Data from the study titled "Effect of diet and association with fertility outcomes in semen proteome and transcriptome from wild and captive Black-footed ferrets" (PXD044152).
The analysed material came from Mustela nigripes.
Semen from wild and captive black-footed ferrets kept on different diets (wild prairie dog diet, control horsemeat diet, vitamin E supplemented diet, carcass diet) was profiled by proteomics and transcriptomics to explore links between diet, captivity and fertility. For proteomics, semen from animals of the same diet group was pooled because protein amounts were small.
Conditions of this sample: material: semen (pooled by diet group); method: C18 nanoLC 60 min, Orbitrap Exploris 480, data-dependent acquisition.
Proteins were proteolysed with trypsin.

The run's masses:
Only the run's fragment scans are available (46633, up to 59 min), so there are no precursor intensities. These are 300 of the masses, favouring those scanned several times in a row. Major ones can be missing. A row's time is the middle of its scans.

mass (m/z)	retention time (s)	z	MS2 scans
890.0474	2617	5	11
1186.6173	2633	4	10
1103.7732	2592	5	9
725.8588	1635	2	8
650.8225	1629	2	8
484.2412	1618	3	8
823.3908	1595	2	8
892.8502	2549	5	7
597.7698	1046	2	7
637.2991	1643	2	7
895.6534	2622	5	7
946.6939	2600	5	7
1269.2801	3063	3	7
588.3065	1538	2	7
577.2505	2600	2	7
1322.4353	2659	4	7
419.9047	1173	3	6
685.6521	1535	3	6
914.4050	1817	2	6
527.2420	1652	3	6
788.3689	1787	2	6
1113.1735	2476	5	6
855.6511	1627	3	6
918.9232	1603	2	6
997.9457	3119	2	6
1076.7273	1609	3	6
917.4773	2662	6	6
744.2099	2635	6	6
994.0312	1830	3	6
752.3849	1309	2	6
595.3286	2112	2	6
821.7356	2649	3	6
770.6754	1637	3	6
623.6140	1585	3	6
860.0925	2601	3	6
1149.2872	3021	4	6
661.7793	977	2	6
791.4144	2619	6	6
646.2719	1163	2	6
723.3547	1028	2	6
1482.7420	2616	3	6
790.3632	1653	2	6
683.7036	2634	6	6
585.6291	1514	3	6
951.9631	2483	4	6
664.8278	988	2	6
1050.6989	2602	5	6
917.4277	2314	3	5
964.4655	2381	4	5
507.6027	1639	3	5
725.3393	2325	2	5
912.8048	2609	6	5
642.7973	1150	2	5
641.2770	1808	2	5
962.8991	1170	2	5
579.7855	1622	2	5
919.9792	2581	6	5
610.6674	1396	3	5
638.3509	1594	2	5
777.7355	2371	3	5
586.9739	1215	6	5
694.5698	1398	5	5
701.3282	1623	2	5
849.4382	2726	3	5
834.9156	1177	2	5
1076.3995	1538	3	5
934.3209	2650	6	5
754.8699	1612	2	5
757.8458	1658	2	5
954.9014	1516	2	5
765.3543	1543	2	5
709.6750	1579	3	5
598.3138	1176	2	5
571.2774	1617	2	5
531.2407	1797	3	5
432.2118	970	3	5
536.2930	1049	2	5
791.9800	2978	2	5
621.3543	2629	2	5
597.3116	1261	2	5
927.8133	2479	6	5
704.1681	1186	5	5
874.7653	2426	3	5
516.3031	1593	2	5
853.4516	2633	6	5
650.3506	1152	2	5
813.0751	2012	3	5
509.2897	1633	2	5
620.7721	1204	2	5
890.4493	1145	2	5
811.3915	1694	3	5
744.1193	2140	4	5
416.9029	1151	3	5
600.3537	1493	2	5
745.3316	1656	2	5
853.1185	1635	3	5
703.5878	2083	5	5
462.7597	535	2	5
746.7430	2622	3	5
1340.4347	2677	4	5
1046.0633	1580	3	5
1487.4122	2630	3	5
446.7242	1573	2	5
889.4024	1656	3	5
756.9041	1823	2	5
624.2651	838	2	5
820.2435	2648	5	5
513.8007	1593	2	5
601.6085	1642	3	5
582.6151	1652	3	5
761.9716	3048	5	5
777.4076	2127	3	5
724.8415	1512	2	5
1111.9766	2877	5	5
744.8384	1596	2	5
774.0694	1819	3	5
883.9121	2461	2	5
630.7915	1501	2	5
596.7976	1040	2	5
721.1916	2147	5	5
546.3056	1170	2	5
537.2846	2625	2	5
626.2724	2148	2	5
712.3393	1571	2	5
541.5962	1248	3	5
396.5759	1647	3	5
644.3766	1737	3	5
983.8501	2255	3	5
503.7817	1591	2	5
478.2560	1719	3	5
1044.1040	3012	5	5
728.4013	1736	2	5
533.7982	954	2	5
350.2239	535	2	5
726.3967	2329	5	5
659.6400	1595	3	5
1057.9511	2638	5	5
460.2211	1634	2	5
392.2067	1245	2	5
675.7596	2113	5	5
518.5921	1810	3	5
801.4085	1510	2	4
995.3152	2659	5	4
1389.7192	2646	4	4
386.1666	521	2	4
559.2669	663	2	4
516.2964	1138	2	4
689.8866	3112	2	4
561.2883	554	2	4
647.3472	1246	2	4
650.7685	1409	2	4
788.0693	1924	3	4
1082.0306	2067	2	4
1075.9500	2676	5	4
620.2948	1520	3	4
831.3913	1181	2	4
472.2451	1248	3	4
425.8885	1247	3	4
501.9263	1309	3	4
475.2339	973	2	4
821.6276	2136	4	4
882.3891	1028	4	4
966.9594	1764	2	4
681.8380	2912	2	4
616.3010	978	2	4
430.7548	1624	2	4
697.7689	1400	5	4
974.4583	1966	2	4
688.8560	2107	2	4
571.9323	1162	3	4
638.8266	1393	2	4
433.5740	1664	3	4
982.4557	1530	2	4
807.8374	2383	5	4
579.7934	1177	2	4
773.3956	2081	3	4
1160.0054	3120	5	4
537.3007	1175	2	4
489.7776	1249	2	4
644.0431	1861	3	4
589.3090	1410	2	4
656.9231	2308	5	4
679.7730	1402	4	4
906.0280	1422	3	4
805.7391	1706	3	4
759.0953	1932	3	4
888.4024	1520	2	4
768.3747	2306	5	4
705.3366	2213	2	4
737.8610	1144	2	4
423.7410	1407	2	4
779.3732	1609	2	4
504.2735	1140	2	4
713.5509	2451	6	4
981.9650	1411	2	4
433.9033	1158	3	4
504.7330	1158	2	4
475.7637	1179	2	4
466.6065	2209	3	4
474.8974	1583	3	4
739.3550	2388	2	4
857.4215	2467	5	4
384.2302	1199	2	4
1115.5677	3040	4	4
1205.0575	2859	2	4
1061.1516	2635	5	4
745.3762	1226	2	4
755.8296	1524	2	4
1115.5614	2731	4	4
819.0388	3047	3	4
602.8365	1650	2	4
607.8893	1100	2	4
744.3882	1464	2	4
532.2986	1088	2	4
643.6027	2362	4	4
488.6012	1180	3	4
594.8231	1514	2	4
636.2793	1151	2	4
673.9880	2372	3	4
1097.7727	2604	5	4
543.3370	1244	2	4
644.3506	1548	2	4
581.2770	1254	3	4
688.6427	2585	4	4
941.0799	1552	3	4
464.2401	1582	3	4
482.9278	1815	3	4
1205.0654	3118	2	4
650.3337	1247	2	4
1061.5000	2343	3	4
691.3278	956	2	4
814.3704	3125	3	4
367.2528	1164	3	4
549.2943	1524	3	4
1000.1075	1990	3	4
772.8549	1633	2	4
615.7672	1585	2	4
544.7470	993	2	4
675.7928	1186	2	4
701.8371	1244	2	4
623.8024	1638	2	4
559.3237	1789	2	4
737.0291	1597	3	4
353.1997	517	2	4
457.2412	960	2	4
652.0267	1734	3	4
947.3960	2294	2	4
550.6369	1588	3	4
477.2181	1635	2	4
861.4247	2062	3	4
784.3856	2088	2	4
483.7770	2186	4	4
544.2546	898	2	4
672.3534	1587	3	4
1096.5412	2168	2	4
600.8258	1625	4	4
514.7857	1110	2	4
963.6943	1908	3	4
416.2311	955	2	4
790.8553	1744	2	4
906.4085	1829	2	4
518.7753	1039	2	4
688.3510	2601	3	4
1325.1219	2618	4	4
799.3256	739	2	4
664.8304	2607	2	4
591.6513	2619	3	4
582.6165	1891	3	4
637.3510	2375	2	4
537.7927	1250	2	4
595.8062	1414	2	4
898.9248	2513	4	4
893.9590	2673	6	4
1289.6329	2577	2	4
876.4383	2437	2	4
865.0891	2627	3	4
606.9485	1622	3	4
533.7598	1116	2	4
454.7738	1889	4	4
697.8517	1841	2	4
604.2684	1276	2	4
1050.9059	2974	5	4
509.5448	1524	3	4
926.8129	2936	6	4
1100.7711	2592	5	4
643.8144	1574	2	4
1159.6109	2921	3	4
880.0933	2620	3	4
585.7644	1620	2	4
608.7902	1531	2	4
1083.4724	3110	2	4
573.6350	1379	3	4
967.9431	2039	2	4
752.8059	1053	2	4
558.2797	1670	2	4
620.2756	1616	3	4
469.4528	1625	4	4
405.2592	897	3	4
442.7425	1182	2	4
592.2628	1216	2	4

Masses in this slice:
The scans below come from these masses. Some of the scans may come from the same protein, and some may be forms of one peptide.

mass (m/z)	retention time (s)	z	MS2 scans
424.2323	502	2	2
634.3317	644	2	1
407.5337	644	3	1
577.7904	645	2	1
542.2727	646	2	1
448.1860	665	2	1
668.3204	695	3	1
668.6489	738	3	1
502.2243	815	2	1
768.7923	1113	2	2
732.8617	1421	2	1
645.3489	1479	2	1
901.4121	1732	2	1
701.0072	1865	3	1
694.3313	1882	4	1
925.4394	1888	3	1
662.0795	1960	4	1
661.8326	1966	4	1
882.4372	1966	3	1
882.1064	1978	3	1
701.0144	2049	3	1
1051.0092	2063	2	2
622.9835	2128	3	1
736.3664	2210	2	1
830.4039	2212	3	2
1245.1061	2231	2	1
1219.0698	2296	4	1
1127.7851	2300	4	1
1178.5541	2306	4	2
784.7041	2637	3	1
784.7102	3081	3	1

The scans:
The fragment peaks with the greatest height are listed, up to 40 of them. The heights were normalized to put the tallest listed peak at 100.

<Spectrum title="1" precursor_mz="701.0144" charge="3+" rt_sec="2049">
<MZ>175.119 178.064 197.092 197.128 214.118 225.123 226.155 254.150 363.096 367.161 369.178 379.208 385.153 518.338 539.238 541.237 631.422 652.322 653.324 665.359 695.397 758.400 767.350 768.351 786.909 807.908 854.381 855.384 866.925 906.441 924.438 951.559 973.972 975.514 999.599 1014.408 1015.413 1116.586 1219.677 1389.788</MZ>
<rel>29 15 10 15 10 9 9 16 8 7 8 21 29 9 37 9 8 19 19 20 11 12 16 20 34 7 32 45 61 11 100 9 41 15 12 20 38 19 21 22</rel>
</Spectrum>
Peptide: GPVDC(cam)GWGRPISESLESVR
Certainty: 0.90
Ions assigned:
175.119: y1
1116.586: y10
665.359: y12++
758.400: y13++
786.909: y14++
866.925: y15++
924.438: y16++
973.972: y17++
254.150: b3
369.178: b4
226.155: a3
197.128: int PV

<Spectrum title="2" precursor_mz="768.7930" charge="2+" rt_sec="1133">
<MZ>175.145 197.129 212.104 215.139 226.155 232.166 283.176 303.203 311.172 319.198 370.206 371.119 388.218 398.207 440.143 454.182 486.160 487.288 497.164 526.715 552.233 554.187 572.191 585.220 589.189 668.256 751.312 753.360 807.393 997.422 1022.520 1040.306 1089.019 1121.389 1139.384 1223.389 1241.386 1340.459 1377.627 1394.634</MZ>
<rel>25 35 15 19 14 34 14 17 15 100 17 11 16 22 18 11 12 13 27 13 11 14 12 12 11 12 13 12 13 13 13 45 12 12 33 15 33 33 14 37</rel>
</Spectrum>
Peptide: not identified

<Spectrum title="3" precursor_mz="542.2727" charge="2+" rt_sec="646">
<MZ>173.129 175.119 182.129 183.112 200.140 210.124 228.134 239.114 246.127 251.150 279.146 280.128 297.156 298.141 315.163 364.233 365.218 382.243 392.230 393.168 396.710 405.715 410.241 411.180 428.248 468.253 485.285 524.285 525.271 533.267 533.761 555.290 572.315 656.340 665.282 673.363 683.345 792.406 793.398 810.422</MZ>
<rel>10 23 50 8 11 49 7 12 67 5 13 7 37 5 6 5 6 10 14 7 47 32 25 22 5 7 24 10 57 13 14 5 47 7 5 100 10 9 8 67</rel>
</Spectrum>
Peptide: C(cam)IHTSPVNR
Certainty: 0.99
Ions assigned:
175.119: y1
485.285: y4
572.315: y5
673.363: y6
810.422: y7
405.715: y7++
411.180: b3
468.253: y4-NH3
555.290: y5-NH3
656.340: y6-NH3
792.406: y7-H2O
793.398: y7-NH3
396.710: y7-H2O++
393.168: b3-H2O
246.127: a2
533.267: parent-H2O++
533.761: parent-NH3++
239.114: int HT
251.150: int IH

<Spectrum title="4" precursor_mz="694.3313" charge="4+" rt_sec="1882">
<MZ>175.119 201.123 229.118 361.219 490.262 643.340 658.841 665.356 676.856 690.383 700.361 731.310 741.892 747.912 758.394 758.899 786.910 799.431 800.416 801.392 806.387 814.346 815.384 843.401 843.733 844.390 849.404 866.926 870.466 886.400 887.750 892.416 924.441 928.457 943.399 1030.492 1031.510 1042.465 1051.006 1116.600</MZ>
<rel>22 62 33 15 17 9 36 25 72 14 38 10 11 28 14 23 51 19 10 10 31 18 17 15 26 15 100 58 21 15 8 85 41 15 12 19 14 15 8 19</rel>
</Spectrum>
Against scan 1, the neutral mass is about 673.27 Da heavier. The peaks in common include scan 1's y1, y10, y12++, y13++, y14++, y15++ and y16++. Moved by the same mass: that scan's b4 to 1042.465 (b9 here).
Peptide: VEEC(cam)RGPVDC(cam)GWGRPISESLESVR
Certainty: 0.99
Ions assigned:
175.119: y1
361.219: y3
490.262: y4
690.383: y6
1116.600: y10
665.356: y12++
758.394: y13++
786.910: y14++
866.926: y15++
924.441: y16++
1051.006: y19++
806.387: y21+++
849.404: y22+++
892.416: y23+++
229.118: b2
731.310: b6
1042.465: b9
201.123: a2
758.899: y13++ M+1
Probable co-eluting peptide: VAWC(cam)AVGPEELR [z=2] - y5 643.340, y6 700.361, y7 799.431, y8 870.466, y9 1030.492

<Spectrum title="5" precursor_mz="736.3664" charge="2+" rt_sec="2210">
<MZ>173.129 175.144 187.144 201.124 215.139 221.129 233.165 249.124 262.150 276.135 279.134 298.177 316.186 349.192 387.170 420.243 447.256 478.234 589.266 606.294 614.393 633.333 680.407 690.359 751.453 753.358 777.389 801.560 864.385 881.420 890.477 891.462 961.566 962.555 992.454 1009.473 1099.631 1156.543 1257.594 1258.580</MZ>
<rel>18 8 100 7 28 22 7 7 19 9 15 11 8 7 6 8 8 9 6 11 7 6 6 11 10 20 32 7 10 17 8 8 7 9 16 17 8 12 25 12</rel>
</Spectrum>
Peptide: TITFQQFQEAMK
Certainty: 0.99
Ions assigned:
349.192: y3
478.234: y4
606.294: y5
753.358: y6
881.420: y7
1009.473: y8
1156.543: y9
1257.594: y10
215.139: b2
316.186: b3
589.266: y5-NH3
864.385: y7-NH3
992.454: y8-NH3
298.177: b3-H2O
187.144: a2
221.129: int TF-CO
249.124: int TF
276.135: int FQ

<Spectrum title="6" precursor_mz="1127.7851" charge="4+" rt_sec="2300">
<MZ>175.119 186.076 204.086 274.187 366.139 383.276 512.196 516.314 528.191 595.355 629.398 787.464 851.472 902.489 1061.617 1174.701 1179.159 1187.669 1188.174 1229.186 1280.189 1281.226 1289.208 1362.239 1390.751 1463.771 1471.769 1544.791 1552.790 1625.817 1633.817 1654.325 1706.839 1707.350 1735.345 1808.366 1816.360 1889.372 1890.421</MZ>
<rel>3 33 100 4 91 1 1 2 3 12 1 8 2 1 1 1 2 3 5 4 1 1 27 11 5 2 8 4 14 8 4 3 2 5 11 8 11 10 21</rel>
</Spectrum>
Peptide: LLRPDQQPIILAN(HexNAc5Hex6Fuc1)DSAILEVR
Certainty: 0.90
Ions assigned:
175.119: y1
274.187: y2
516.314: y4
629.398: y5
787.464: y7
902.489: y8
383.276: b3
595.355: b5
851.472: b7
1061.617: b9
1174.701: b10
186.076: HexNAc-H2O oxonium
204.086: HexNAc oxonium
366.139: HexHexNAc oxonium
512.196: HexHexNAcFuc oxonium
528.191: Hex2HexNAc oxonium
1187.669: Y0++
1289.208: Y1++
1362.239: Y1+Fuc++
1390.751: Y2++
1463.771: Y2+Fuc++
1471.769: Y3++
1188.174: Y0++ M+1

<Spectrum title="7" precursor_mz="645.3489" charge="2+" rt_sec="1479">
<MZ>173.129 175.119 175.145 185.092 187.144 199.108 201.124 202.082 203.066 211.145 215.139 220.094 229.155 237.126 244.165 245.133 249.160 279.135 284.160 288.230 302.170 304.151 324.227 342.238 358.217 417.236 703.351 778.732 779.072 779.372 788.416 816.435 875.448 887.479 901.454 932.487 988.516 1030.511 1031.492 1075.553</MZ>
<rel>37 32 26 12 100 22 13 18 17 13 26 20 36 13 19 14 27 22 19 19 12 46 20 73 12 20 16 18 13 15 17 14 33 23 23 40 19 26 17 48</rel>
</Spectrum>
Peptide: TISLSGSLDTAPK
Certainty: 0.90
Ions assigned:
244.165: y2
788.416: y8
875.448: y9
988.516: y10
1075.553: y11
215.139: b2
302.170: b3
284.160: b3-H2O
187.144: a2

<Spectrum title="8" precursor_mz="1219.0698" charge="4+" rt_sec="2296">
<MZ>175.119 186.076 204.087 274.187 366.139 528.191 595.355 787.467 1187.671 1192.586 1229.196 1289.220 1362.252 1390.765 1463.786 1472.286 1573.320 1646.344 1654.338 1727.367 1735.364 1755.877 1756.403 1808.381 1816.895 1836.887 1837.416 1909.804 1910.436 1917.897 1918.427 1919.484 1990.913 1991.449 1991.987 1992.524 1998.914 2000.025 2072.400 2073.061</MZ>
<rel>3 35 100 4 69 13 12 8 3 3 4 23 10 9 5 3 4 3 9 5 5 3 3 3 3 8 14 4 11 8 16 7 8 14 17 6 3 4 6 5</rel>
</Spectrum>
Peptide: LLRPDQQPIILAN(HexNAc6Hex7Fuc1)DSAILEVR
Certainty: 0.90
Ions assigned:
175.119: y1
274.187: y2
787.467: y7
595.355: b5
186.076: HexNAc-H2O oxonium
204.087: HexNAc oxonium
366.139: HexHexNAc oxonium
528.191: Hex2HexNAc oxonium
1187.671: Y0++
1289.220: Y1++
1362.252: Y1+Fuc++
1390.765: Y2++
1463.786: Y2+Fuc++

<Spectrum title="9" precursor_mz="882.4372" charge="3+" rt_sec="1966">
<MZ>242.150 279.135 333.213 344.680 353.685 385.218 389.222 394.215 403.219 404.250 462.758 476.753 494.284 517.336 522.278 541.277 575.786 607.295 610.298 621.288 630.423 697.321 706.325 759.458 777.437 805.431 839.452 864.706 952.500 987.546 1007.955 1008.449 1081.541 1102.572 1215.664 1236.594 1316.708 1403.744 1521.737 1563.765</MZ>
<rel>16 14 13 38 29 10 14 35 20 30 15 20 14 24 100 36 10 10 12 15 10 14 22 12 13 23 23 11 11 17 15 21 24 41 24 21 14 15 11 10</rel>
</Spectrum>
Peptide: REVHPSVFEC(cam)STLDNNEIIASVK as its M+1 isotope
Certainty: 0.99
Ions assigned:
333.213: y3
404.250: y4
517.336: y5
630.423: y6
759.458: y7
987.546: y9
494.284: y9++
1102.572: y10
1215.664: y11
1316.708: y12
1403.744: y13
1563.765: y14
385.218: b3
522.278: b4
353.685: b6++
805.431: b7
403.219: b7++
952.500: b8
476.753: b8++
1081.541: b9
541.277: b9++
621.288: b10++
1007.955: b17++
344.680: b6-H2O++
394.215: b7-H2O++
706.325: b12-H2O++
777.437: a7
1008.449: b17++ M+1

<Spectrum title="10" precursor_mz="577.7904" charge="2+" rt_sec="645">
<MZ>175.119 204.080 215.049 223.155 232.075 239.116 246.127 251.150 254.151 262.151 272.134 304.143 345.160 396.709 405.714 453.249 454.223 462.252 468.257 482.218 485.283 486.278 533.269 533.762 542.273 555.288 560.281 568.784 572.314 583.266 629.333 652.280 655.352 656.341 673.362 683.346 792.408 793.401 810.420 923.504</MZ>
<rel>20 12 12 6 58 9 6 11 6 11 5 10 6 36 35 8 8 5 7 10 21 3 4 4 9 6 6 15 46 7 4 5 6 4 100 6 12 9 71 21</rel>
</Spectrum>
Compared with scan 3, this peptide measures about 71.04 Da heavier. Recurring here: that scan's y1, y4, y5, y6, y7 and y7++. Moved by the same mass: scan 3's b3 to 482.218 (b4 here).
Peptide: AC(cam)IHTSPVNR
Certainty: 0.99
Ions assigned:
175.119: y1
485.283: y4
572.314: y5
673.362: y6
810.420: y7
405.714: y7++
923.504: y8
462.252: y8++
542.273: y9++
232.075: b2
345.160: b3
482.218: b4
583.266: b5
272.134: y2-NH3
468.257: y4-NH3
555.288: y5-NH3
655.352: y6-H2O
656.341: y6-NH3
792.408: y7-H2O
793.401: y7-NH3
396.709: y7-H2O++
453.249: y8-H2O++
533.269: y9-H2O++
533.762: y9-NH3++
652.280: b6-H2O
204.080: a2
454.223: a4
568.784: parent-H2O++
223.155: int IH-CO
239.116: int HT
251.150: int IH

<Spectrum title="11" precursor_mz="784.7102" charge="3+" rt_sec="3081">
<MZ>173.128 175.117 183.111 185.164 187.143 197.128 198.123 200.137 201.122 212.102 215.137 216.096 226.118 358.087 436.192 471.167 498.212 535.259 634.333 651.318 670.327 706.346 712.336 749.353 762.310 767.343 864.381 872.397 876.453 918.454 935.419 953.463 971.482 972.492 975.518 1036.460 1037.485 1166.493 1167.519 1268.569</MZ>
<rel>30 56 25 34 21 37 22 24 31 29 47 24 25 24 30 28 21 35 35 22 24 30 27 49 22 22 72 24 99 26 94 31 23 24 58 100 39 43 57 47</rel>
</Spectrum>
Peptide: ELTNDGELVLTMTADDVVC(cam)TR
Certainty: 0.99
Ions assigned:
175.117: y1
436.192: y3
535.259: y4
634.333: y5
749.353: y6
864.381: y7
935.419: y8
1036.460: y9
1167.519: y10
1268.569: y11
872.397: b8
971.482: b9
953.463: b9-H2O
215.137: a2
216.096: int TN
972.492: b9 M+1

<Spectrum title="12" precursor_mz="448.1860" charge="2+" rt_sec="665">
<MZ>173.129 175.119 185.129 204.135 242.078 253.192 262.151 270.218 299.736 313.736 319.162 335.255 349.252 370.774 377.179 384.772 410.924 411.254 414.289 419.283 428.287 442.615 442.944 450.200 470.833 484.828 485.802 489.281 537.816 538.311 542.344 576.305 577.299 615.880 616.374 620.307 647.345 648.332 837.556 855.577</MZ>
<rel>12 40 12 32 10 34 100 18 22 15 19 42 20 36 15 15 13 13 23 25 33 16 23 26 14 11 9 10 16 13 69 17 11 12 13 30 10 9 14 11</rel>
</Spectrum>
Peptide: DC(cam)GIMDGK
Certainty: 0.90
Ions assigned:
204.135: y2
319.162: y3
450.200: y4
620.307: y6

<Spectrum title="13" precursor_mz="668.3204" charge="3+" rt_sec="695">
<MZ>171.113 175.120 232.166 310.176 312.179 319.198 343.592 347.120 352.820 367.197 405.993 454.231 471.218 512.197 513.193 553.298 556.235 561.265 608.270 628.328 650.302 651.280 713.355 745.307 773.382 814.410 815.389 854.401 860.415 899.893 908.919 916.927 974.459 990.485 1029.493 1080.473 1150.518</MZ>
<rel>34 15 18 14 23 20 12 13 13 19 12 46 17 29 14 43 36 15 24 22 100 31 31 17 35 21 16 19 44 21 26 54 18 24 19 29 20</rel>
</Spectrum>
Peptide: GIAGREETTNNSGYVSGYK
Certainty: 0.99
Ions assigned:
310.176: y2
367.197: y3
454.231: y4
553.298: y5
773.382: y7
860.415: y8
974.459: y9
916.927: y17++
171.113: b2
713.355: b7
814.410: b8
1029.493: b10

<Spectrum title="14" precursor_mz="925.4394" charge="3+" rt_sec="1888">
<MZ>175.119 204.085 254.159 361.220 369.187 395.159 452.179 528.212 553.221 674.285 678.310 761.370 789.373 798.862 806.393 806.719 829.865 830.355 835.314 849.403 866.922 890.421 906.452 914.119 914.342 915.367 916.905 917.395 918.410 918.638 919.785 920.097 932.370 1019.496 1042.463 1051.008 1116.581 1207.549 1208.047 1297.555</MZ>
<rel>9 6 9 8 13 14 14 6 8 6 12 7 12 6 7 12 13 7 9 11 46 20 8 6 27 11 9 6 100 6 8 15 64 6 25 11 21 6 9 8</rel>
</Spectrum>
The same neutral mass as scan 4, at another charge and at about the same time. Recurring here: scan 4's b9, y1, y3, y10, y15++, y19++ and y22+++.
Peptide: VEEC(cam)RGPVDC(cam)GWGRPISESLESVR
Certainty: 0.90
Ions assigned:
175.119: y1
361.220: y3
906.452: y8
1116.581: y10
866.922: y15++
1051.008: y19++
849.403: y22+++
674.285: b5
1042.463: b9
829.865: b14++
1207.549: b21++
1208.047: b21++ M+1

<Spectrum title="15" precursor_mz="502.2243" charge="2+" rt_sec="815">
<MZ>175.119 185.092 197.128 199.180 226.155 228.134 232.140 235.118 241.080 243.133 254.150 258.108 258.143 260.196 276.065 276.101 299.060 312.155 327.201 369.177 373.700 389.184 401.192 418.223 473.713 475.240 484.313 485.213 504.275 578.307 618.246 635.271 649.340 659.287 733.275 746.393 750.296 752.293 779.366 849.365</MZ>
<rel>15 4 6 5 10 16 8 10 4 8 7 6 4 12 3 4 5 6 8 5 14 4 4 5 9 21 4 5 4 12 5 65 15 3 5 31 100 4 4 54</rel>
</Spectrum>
Relative to scan 1, the neutral mass is about 1097.59 Da lighter. Recurring here: that scan's b3, b4 and y1.
Peptide: GPVDC(cam)GWGR
Certainty: 0.99
Ions assigned:
175.119: y1
232.140: y2
418.223: y3
475.240: y4
635.271: y5
750.296: y6
849.365: y7
473.713: y8++
254.150: b3
369.177: b4
401.192: y3-NH3
618.246: y5-NH3
733.275: y6-NH3
226.155: a3
197.128: int PV
276.065: int DC(cam)
312.155: int PVD

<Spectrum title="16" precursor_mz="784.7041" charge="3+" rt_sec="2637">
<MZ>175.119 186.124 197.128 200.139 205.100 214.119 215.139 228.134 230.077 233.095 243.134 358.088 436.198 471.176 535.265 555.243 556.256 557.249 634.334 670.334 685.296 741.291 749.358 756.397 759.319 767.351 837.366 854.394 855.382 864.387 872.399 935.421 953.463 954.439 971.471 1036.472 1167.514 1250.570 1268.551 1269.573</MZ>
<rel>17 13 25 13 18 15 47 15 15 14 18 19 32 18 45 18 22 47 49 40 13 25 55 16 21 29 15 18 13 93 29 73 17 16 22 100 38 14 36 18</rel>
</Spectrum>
The same precursor as scan 11, but 7 min earlier. The peaks in common include that scan's y4, y5, y6, y7, y8, y9, y10 and y11.
Peptide: ELTNDGELVLTMTADDVVC(cam)TR
Certainty: 0.99
Ions assigned:
175.119: y1
436.198: y3
535.265: y4
634.334: y5
749.358: y6
864.387: y7
935.421: y8
1036.472: y9
1167.514: y10
1268.551: y11
243.134: b2
759.319: b7
872.399: b8
971.471: b9
555.243: b5-H2O
854.394: b8-H2O
855.382: b8-NH3
953.463: b9-H2O
954.439: b9-NH3
215.139: a2
205.100: int TM-CO
230.077: int ND
233.095: int TM

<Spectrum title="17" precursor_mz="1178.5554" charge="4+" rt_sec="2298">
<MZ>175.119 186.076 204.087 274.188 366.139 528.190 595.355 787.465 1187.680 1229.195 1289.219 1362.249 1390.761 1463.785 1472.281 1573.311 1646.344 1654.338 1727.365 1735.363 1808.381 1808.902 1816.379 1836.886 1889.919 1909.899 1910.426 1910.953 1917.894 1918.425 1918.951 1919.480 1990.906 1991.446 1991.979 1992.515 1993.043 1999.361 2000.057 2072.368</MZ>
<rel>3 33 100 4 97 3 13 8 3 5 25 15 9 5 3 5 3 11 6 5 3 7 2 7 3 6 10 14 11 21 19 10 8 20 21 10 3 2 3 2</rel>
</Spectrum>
Peptide: LLRPDQQPIILAN(HexNAc6Hex6Fuc1)DSAILEVR
Certainty: 0.90
Ions assigned:
175.119: y1
274.188: y2
787.465: y7
595.355: b5
186.076: HexNAc-H2O oxonium
204.087: HexNAc oxonium
366.139: HexHexNAc oxonium
528.190: Hex2HexNAc oxonium
1187.680: Y0++
1289.219: Y1++
1362.249: Y1+Fuc++
1390.761: Y2++
1463.785: Y2+Fuc++

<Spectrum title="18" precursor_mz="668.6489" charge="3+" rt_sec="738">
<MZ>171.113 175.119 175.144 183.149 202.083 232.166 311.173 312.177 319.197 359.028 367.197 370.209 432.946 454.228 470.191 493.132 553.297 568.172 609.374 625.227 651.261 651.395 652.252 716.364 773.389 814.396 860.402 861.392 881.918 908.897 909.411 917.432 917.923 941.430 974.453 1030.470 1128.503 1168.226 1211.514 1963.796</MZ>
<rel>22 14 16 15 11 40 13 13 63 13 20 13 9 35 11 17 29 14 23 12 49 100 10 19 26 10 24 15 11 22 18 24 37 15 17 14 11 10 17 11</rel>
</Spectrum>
Relative to scan 13, this peptide measures about 0.99 Da heavier. Shared peaks include that scan's b2, b8, y3, y4, y5, y7, y8 and y9. Moved by the same mass, divided by the ion's charge: scan 13's b10 to 1030.470, y17++ to 917.432.
Peptide: GIAGREETTN(deam)NSGYVSGYK
Certainty: 0.90
Ions assigned:
367.197: y3
454.228: y4
553.297: y5
716.364: y6
773.389: y7
860.402: y8
974.453: y9
917.432: y17++
171.113: b2
814.396: b8
1030.470: b10
908.897: y17-NH3++

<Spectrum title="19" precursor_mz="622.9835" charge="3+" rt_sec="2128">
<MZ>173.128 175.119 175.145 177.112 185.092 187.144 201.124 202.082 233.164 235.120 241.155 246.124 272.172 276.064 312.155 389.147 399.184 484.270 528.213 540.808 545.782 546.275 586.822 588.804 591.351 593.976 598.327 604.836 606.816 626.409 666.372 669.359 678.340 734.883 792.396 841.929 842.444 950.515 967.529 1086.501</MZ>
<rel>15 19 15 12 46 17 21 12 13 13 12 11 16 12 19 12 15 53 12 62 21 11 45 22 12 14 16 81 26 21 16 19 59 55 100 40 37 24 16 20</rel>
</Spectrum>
Peptide: SPVDLC(cam)DLPEDVVRPR
Certainty: 0.99
Ions assigned:
175.119: y1
272.172: y2
626.409: y5
967.529: y8
484.270: y8++
540.808: y9++
598.327: y10++
678.340: y11++
734.883: y12++
792.396: y13++
841.929: y14++
593.976: y15+++
185.092: b2
399.184: b4
276.064: int C(cam)D
312.155: int PVD
389.147: int DLC(cam)

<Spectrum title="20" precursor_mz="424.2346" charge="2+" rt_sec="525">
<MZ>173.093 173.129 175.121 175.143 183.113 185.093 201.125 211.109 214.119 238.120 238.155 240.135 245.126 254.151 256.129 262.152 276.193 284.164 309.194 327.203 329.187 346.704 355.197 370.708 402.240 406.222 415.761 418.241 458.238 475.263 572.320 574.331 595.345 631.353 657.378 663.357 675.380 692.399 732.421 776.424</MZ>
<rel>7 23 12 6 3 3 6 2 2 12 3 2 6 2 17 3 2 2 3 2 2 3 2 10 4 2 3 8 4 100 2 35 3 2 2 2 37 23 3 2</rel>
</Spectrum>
Peptide: ATTVGGVSR
Certainty: 0.99
Ions assigned:
175.121: y1
262.152: y2
418.241: y4
475.263: y5
574.331: y6
675.380: y7
776.424: y8
173.093: b2
245.126: y2-NH3
458.238: y5-NH3
657.378: y7-H2O
329.187: y7-H2O++
256.129: b3-H2O
355.197: b4-H2O
173.129: int TV-CO
183.113: int TV-H2O
201.125: int TV
214.119: int VGG

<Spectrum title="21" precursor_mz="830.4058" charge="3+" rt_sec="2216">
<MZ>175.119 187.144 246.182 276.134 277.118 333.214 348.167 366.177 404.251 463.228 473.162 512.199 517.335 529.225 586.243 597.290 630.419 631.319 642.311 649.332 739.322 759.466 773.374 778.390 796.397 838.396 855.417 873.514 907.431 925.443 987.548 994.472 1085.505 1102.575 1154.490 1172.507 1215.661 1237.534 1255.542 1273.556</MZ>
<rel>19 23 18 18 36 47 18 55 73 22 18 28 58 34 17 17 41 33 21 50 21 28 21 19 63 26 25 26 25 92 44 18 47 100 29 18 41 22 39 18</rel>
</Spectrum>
Peptide: EVHPSVFEC(cam)STLDNNEIIASVK as its M+1 isotope
Certainty: 0.99
Ions assigned:
246.182: y2
333.214: y3
404.251: y4
517.335: y5
630.419: y6
759.466: y7
987.548: y9
1102.575: y10
1215.661: y11
366.177: b3
463.228: b4
649.332: b6
796.397: b7
925.443: b8
1172.507: b10
1273.556: b11
838.396: y15-NH3++
348.167: b3-H2O
631.319: b6-H2O
778.390: b7-H2O
907.431: b8-H2O
1154.490: b10-H2O
1255.542: b11-H2O
277.118: int FE
473.162: int DNNE

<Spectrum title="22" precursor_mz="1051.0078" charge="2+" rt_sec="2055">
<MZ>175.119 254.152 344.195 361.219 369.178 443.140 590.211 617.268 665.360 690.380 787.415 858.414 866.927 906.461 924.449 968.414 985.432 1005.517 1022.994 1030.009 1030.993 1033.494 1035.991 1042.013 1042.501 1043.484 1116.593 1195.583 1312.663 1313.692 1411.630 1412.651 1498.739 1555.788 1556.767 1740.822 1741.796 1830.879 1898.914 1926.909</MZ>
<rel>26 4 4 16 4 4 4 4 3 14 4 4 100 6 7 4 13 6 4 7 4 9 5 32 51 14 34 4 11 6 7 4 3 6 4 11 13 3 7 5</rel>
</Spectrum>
The same neutral mass as scan 1, at another charge and at about the same time. The peaks in common include that scan's b3, b4, y1, y10, y12++, y15++ and y16++.
Peptide: GPVDC(cam)GWGRPISESLESVR
Certainty: 0.90
Ions assigned:
175.119: y1
361.219: y3
690.380: y6
906.461: y8
1116.593: y10
665.360: y12++
866.927: y15++
924.449: y16++
254.152: b3
369.178: b4
985.432: b9
1195.583: b11
1411.630: b13
1740.822: b16
1926.909: b18
344.195: y3-NH3
1555.788: y14-NH3
858.414: y15-NH3++
1830.879: y16-NH3
968.414: b9-NH3
1898.914: a18
1042.013: parent-H2O++
1042.501: parent-NH3++

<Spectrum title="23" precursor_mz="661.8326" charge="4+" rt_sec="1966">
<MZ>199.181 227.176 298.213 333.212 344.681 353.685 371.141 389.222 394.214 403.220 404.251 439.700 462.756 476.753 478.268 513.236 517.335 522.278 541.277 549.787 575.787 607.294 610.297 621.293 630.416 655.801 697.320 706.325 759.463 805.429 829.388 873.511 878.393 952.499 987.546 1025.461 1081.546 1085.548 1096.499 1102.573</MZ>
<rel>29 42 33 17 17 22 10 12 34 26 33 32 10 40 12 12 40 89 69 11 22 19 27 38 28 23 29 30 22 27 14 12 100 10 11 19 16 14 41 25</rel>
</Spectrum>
Peptide: REVHPSVFEC(cam)STLDNNEIIASVK
Certainty: 0.99
Ions assigned:
333.212: y3
404.251: y4
517.335: y5
630.416: y6
759.463: y7
873.511: y8
987.546: y9
1102.573: y10
522.278: b4
353.685: b6++
805.429: b7
403.220: b7++
952.499: b8
476.753: b8++
1081.546: b9
541.277: b9++
621.293: b10++
829.388: b14++
1085.548: y10-NH3
344.681: b6-H2O++
394.214: b7-H2O++
655.801: b11-H2O++
706.325: b12-H2O++
199.181: int II-CO
227.176: int II
298.213: int IIA

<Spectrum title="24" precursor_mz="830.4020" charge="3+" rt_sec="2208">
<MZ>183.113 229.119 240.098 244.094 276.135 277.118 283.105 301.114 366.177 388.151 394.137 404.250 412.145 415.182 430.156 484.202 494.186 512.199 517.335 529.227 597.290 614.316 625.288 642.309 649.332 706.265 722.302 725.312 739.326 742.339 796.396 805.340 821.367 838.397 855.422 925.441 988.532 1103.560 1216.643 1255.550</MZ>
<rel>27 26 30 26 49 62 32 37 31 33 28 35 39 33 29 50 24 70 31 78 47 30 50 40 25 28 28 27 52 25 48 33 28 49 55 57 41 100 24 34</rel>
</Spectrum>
Peptide: EVHPSVFEC(cam)STLDNN(deam)EIIASVK
Certainty: 0.45
Not ruled out: EVHPSVFEC(cam)STLDN(deam)NEIIASVK (0.40)
Ions assigned (first sequence):
404.250: y4
517.335: y5
988.532: y9
1103.560: y10
1216.643: y11
229.119: b2
366.177: b3
649.332: b6
796.396: b7
925.441: b8
838.397: y15-H2O++
1255.550: b11-H2O

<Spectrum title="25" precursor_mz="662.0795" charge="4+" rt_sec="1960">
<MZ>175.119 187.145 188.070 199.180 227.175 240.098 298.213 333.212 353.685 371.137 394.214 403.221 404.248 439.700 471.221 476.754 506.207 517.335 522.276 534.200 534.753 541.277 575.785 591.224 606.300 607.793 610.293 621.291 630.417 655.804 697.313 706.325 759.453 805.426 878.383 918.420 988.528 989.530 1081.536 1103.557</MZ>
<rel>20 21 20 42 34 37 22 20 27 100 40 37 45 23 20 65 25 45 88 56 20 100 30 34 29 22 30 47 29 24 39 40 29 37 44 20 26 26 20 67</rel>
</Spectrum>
Peptide: REVHPSVFEC(cam)STLDNN(deam)EIIASVK
Certainty: 0.45
Not ruled out: REVHPSVFEC(cam)STLDN(deam)NEIIASVK (0.40)
Ions assigned (first sequence):
333.212: y3
404.248: y4
517.335: y5
630.417: y6
759.453: y7
988.528: y9
1103.557: y10
522.276: b4
353.685: b6++
805.426: b7
403.221: b7++
476.754: b8++
1081.536: b9
541.277: b9++
621.291: b10++
394.214: b7-H2O++
655.804: b11-H2O++
706.325: b12-H2O++
199.180: int II-CO
227.175: int II
298.213: int IIA
989.530: y9 M+1

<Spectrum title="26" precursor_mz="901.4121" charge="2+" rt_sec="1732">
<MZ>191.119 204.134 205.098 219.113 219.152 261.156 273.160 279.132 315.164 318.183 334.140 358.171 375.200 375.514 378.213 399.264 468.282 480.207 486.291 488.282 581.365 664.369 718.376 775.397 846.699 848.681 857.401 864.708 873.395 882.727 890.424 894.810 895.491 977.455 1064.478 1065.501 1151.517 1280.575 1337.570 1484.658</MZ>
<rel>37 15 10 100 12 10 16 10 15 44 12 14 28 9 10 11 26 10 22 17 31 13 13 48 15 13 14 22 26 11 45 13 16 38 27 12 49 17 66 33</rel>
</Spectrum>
Peptide: FAVFGESSSN(deam)GTEINNK
Certainty: 0.99
Ions assigned:
261.156: y2
375.200: y3
488.282: y4
718.376: y6
775.397: y7
890.424: y8
977.455: y9
1064.478: y10
1151.517: y11
1280.575: y12
1337.570: y13
1484.658: y14
219.113: b2
318.183: b3
358.171: y3-NH3
873.395: y8-NH3
191.119: a2
205.098: int FG
334.140: int FGE

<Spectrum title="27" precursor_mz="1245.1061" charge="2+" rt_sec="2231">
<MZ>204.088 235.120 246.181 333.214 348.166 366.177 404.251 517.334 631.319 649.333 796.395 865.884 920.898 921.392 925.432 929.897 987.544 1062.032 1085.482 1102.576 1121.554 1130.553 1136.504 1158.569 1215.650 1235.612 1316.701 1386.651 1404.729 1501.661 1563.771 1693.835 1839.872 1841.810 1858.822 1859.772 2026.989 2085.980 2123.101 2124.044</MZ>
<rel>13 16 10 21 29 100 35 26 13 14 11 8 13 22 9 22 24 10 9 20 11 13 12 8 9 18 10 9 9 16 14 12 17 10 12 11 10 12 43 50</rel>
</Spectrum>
Peptide: EVHPSVFEC(cam)STLDNNEIIASVK as its M+1 isotope
Certainty: 0.99
Ions assigned:
246.181: y2
333.214: y3
404.251: y4
517.334: y5
987.544: y9
1102.576: y10
1215.650: y11
1316.701: y12
1563.771: y14
1839.872: y16
1062.032: y19++
1130.553: y20++
366.177: b3
649.333: b6
796.395: b7
925.432: b8
1085.482: b9
1386.651: b12
1501.661: b13
1858.822: b16
929.897: b16++
1121.554: y20-H2O++
348.166: b3-H2O
631.319: b6-H2O
920.898: b16-H2O++
921.392: b16-NH3++
1235.612: parent-H2O++
235.120: int HP

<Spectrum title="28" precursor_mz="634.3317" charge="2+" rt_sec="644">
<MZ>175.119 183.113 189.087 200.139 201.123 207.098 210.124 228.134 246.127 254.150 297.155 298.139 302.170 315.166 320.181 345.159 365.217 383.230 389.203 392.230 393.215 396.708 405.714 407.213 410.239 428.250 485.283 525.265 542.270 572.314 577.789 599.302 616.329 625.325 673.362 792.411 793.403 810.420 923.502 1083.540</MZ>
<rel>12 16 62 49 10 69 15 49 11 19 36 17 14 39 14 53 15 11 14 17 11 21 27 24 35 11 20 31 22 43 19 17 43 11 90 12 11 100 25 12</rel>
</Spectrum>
Compared with scan 10, this peptide measures about 113.08 Da heavier. Recurring here: that scan's y1, y4, y5, y6, y7, y7++, y8 and y9++. Moved by the same mass: that scan's b2 to 345.159 (b3 here).
Peptide: LAC(cam)IHTSPVNR
Certainty: 0.99
Ions assigned:
175.119: y1
485.283: y4
572.314: y5
673.362: y6
810.420: y7
405.714: y7++
923.502: y8
1083.540: y9
542.270: y9++
577.789: y10++
345.159: b3
792.411: y7-H2O
396.708: y7-H2O++
625.325: parent-H2O++
189.087: int TS

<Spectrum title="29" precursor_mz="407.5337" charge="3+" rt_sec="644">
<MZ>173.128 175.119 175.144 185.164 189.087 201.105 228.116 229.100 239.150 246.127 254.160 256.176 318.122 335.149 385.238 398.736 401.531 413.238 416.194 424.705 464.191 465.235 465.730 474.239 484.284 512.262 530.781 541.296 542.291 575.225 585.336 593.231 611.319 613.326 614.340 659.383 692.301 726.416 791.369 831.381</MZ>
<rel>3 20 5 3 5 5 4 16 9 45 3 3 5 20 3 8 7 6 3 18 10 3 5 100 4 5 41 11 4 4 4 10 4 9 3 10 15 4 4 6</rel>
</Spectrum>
Peptide: C(cam)IVRVEEC(cam)R
Certainty: 0.99
Ions assigned:
175.119: y1
335.149: y2
464.191: y3
593.231: y4
692.301: y5
424.705: y6++
474.239: y7++
530.781: y8++
318.122: y2-NH3
575.225: y4-H2O
831.381: y6-NH3
416.194: y6-NH3++
465.235: y7-H2O++
465.730: y7-NH3++
512.262: b4-NH3
246.127: a2
401.531: parent-H2O+++
256.176: int VR
484.284: int VRVE

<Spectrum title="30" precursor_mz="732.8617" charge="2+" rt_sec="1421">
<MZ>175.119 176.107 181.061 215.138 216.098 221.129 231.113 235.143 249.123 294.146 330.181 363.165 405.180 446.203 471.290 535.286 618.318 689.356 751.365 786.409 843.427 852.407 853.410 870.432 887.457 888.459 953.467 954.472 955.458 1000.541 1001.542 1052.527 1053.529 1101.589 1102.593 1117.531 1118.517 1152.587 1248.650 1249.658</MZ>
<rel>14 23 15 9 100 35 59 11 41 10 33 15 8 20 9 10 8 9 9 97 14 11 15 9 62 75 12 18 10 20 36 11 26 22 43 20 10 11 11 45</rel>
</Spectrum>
Peptide: FTVYTTSELQM(ox)K as its M+1 isotope
Certainty: 0.99
Ions assigned:
294.146: y2
535.286: y4
751.365: y6
852.407: y7
953.467: y8
249.123: b2
405.180: y3-NH3
471.290: y4-CH4SO
1052.527: y9-CH4SO
231.113: b2-H2O
330.181: b3-H2O
221.129: a2
853.410: y7 M+1
954.472: y8 M+1
1053.529: y9-CH4SO M+1

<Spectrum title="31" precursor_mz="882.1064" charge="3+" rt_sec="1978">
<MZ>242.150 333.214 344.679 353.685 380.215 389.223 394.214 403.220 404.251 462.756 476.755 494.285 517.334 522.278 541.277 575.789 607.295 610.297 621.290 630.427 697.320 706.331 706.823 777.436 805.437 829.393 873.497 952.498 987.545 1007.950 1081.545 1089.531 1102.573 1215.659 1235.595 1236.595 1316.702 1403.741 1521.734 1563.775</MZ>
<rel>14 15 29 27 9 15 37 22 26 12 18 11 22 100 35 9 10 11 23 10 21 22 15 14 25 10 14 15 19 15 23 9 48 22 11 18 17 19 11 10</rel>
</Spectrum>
Same neutral mass as scan 23, in a different charge state and at about the same time. The peaks in common include scan 23's b14++, y3, y4, y5, y6, y8, y9 and y10.
Peptide: REVHPSVFEC(cam)STLDNNEIIASVK
Certainty: 0.99
Ions assigned:
333.214: y3
404.251: y4
517.334: y5
630.427: y6
873.497: y8
987.545: y9
1102.573: y10
1215.659: y11
1316.702: y12
1403.741: y13
1563.775: y14
522.278: b4
353.685: b6++
805.437: b7
403.220: b7++
952.498: b8
476.755: b8++
1081.545: b9
541.277: b9++
621.290: b10++
829.393: b14++
1007.950: b17++
1235.595: y22-H2O++
344.679: b6-H2O++
394.214: b7-H2O++
706.331: b12-H2O++
706.823: b12-NH3++
494.285: a4
777.436: a7

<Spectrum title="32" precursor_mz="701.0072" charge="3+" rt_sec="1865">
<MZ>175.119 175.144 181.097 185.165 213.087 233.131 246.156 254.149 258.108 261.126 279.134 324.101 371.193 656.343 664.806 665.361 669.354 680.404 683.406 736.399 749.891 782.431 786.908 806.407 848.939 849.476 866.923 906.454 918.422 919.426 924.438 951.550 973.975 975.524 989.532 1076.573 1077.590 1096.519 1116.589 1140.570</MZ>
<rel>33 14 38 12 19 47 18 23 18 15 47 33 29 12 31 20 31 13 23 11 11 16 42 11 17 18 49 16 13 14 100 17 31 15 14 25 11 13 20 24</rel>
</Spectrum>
Same neutral mass as scan 22, at another charge, but 3 min earlier. Shared peaks include that scan's b3, y1, y8, y10, y12++, y15++ and y16++.
Peptide: GPVDC(cam)GWGRPISESLESVR
Certainty: 0.90
Ions assigned:
175.119: y1
906.454: y8
1116.589: y10
665.361: y12++
786.908: y14++
866.923: y15++
924.438: y16++
973.975: y17++
254.149: b3
656.343: y12-H2O++
749.891: y13-NH3++

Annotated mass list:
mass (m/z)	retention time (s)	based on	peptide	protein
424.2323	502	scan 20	ATTVGGVSR	TPPP2
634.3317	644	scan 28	LAC(cam)IHTSPVNR	SPACA1
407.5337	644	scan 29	C(cam)IVRVEEC(cam)R	SPACA1
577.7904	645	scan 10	AC(cam)IHTSPVNR	SPACA1
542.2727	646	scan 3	C(cam)IHTSPVNR	SPACA1
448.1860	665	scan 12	DC(cam)GIMDGK	TPPP2
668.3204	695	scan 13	GIAGREETTNNSGYVSGYK	TPPP2
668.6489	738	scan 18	GIAGREETTN(deam)NSGYVSGYK	TPPP2
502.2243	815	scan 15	GPVDC(cam)GWGR	SPACA1
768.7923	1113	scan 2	unassigned	-
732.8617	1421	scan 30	FTVYTTSELQM(ox)K as its M+1 isotope	SPACA1
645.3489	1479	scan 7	TISLSGSLDTAPK	SUN5
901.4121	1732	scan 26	FAVFGESSSN(deam)GTEINNK	TPPP2
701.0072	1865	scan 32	GPVDC(cam)GWGRPISESLESVR	SPACA1
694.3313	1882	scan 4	VEEC(cam)RGPVDC(cam)GWGRPISESLESVR	SPACA1
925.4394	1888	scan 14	VEEC(cam)RGPVDC(cam)GWGRPISESLESVR	SPACA1
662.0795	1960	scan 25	REVHPSVFEC(cam)STLDNN(deam)EIIASVK (uncertain)	SPACA1
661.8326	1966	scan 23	REVHPSVFEC(cam)STLDNNEIIASVK	SPACA1
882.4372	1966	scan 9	REVHPSVFEC(cam)STLDNNEIIASVK as its M+1 isotope	SPACA1
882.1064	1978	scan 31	REVHPSVFEC(cam)STLDNNEIIASVK	SPACA1
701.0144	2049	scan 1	GPVDC(cam)GWGRPISESLESVR	SPACA1
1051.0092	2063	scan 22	GPVDC(cam)GWGRPISESLESVR	SPACA1
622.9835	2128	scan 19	SPVDLC(cam)DLPEDVVRPR	SUN5
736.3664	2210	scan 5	TITFQQFQEAMK	TPPP2
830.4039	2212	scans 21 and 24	EVHPSVFEC(cam)STLDNNEIIASVK as its M+1 isotope	SPACA1
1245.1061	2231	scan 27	EVHPSVFEC(cam)STLDNNEIIASVK as its M+1 isotope	SPACA1
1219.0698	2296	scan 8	LLRPDQQPIILAN(HexNAc6Hex7Fuc1)DSAILEVR	SPACA1
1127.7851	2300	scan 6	LLRPDQQPIILAN(HexNAc5Hex6Fuc1)DSAILEVR	SPACA1
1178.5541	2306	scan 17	LLRPDQQPIILAN(HexNAc6Hex6Fuc1)DSAILEVR	SPACA1
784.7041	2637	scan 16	ELTNDGELVLTMTADDVVC(cam)TR	CRABP2
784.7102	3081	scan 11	ELTNDGELVLTMTADDVVC(cam)TR	CRABP2

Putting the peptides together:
- Scans 1, 3, 4, 6, 8, 9, 10, 14, 15, 17, 21, 22, 23, 24, 25, 27, 28, 29, 30, 31 and 32: 11 peptides of Sperm acrosome membrane-associated protein 1 (SPACA1, A0A8U0N595, Mustela putorius). These scans cover residues 154-192 and 199-254 of its 341 residues.
- Scans 5, 12, 13, 18, 20 and 26: 5 peptides of Tubulin polymerization-promoting protein family member 2 (TPPP2, M3XM50, Mustela putorius). These scans cover residues 12-28, 36-43, 64-75, 111-119 and 142-160 of its 171 residues.
- Scans 7 and 19: 2 peptides of SUN domain-containing protein 5 isoform X1 (SUN5, A0A8U0SSU4, Mustela putorius). These scans cover residues 7-22 and 281-293 of its 368 residues.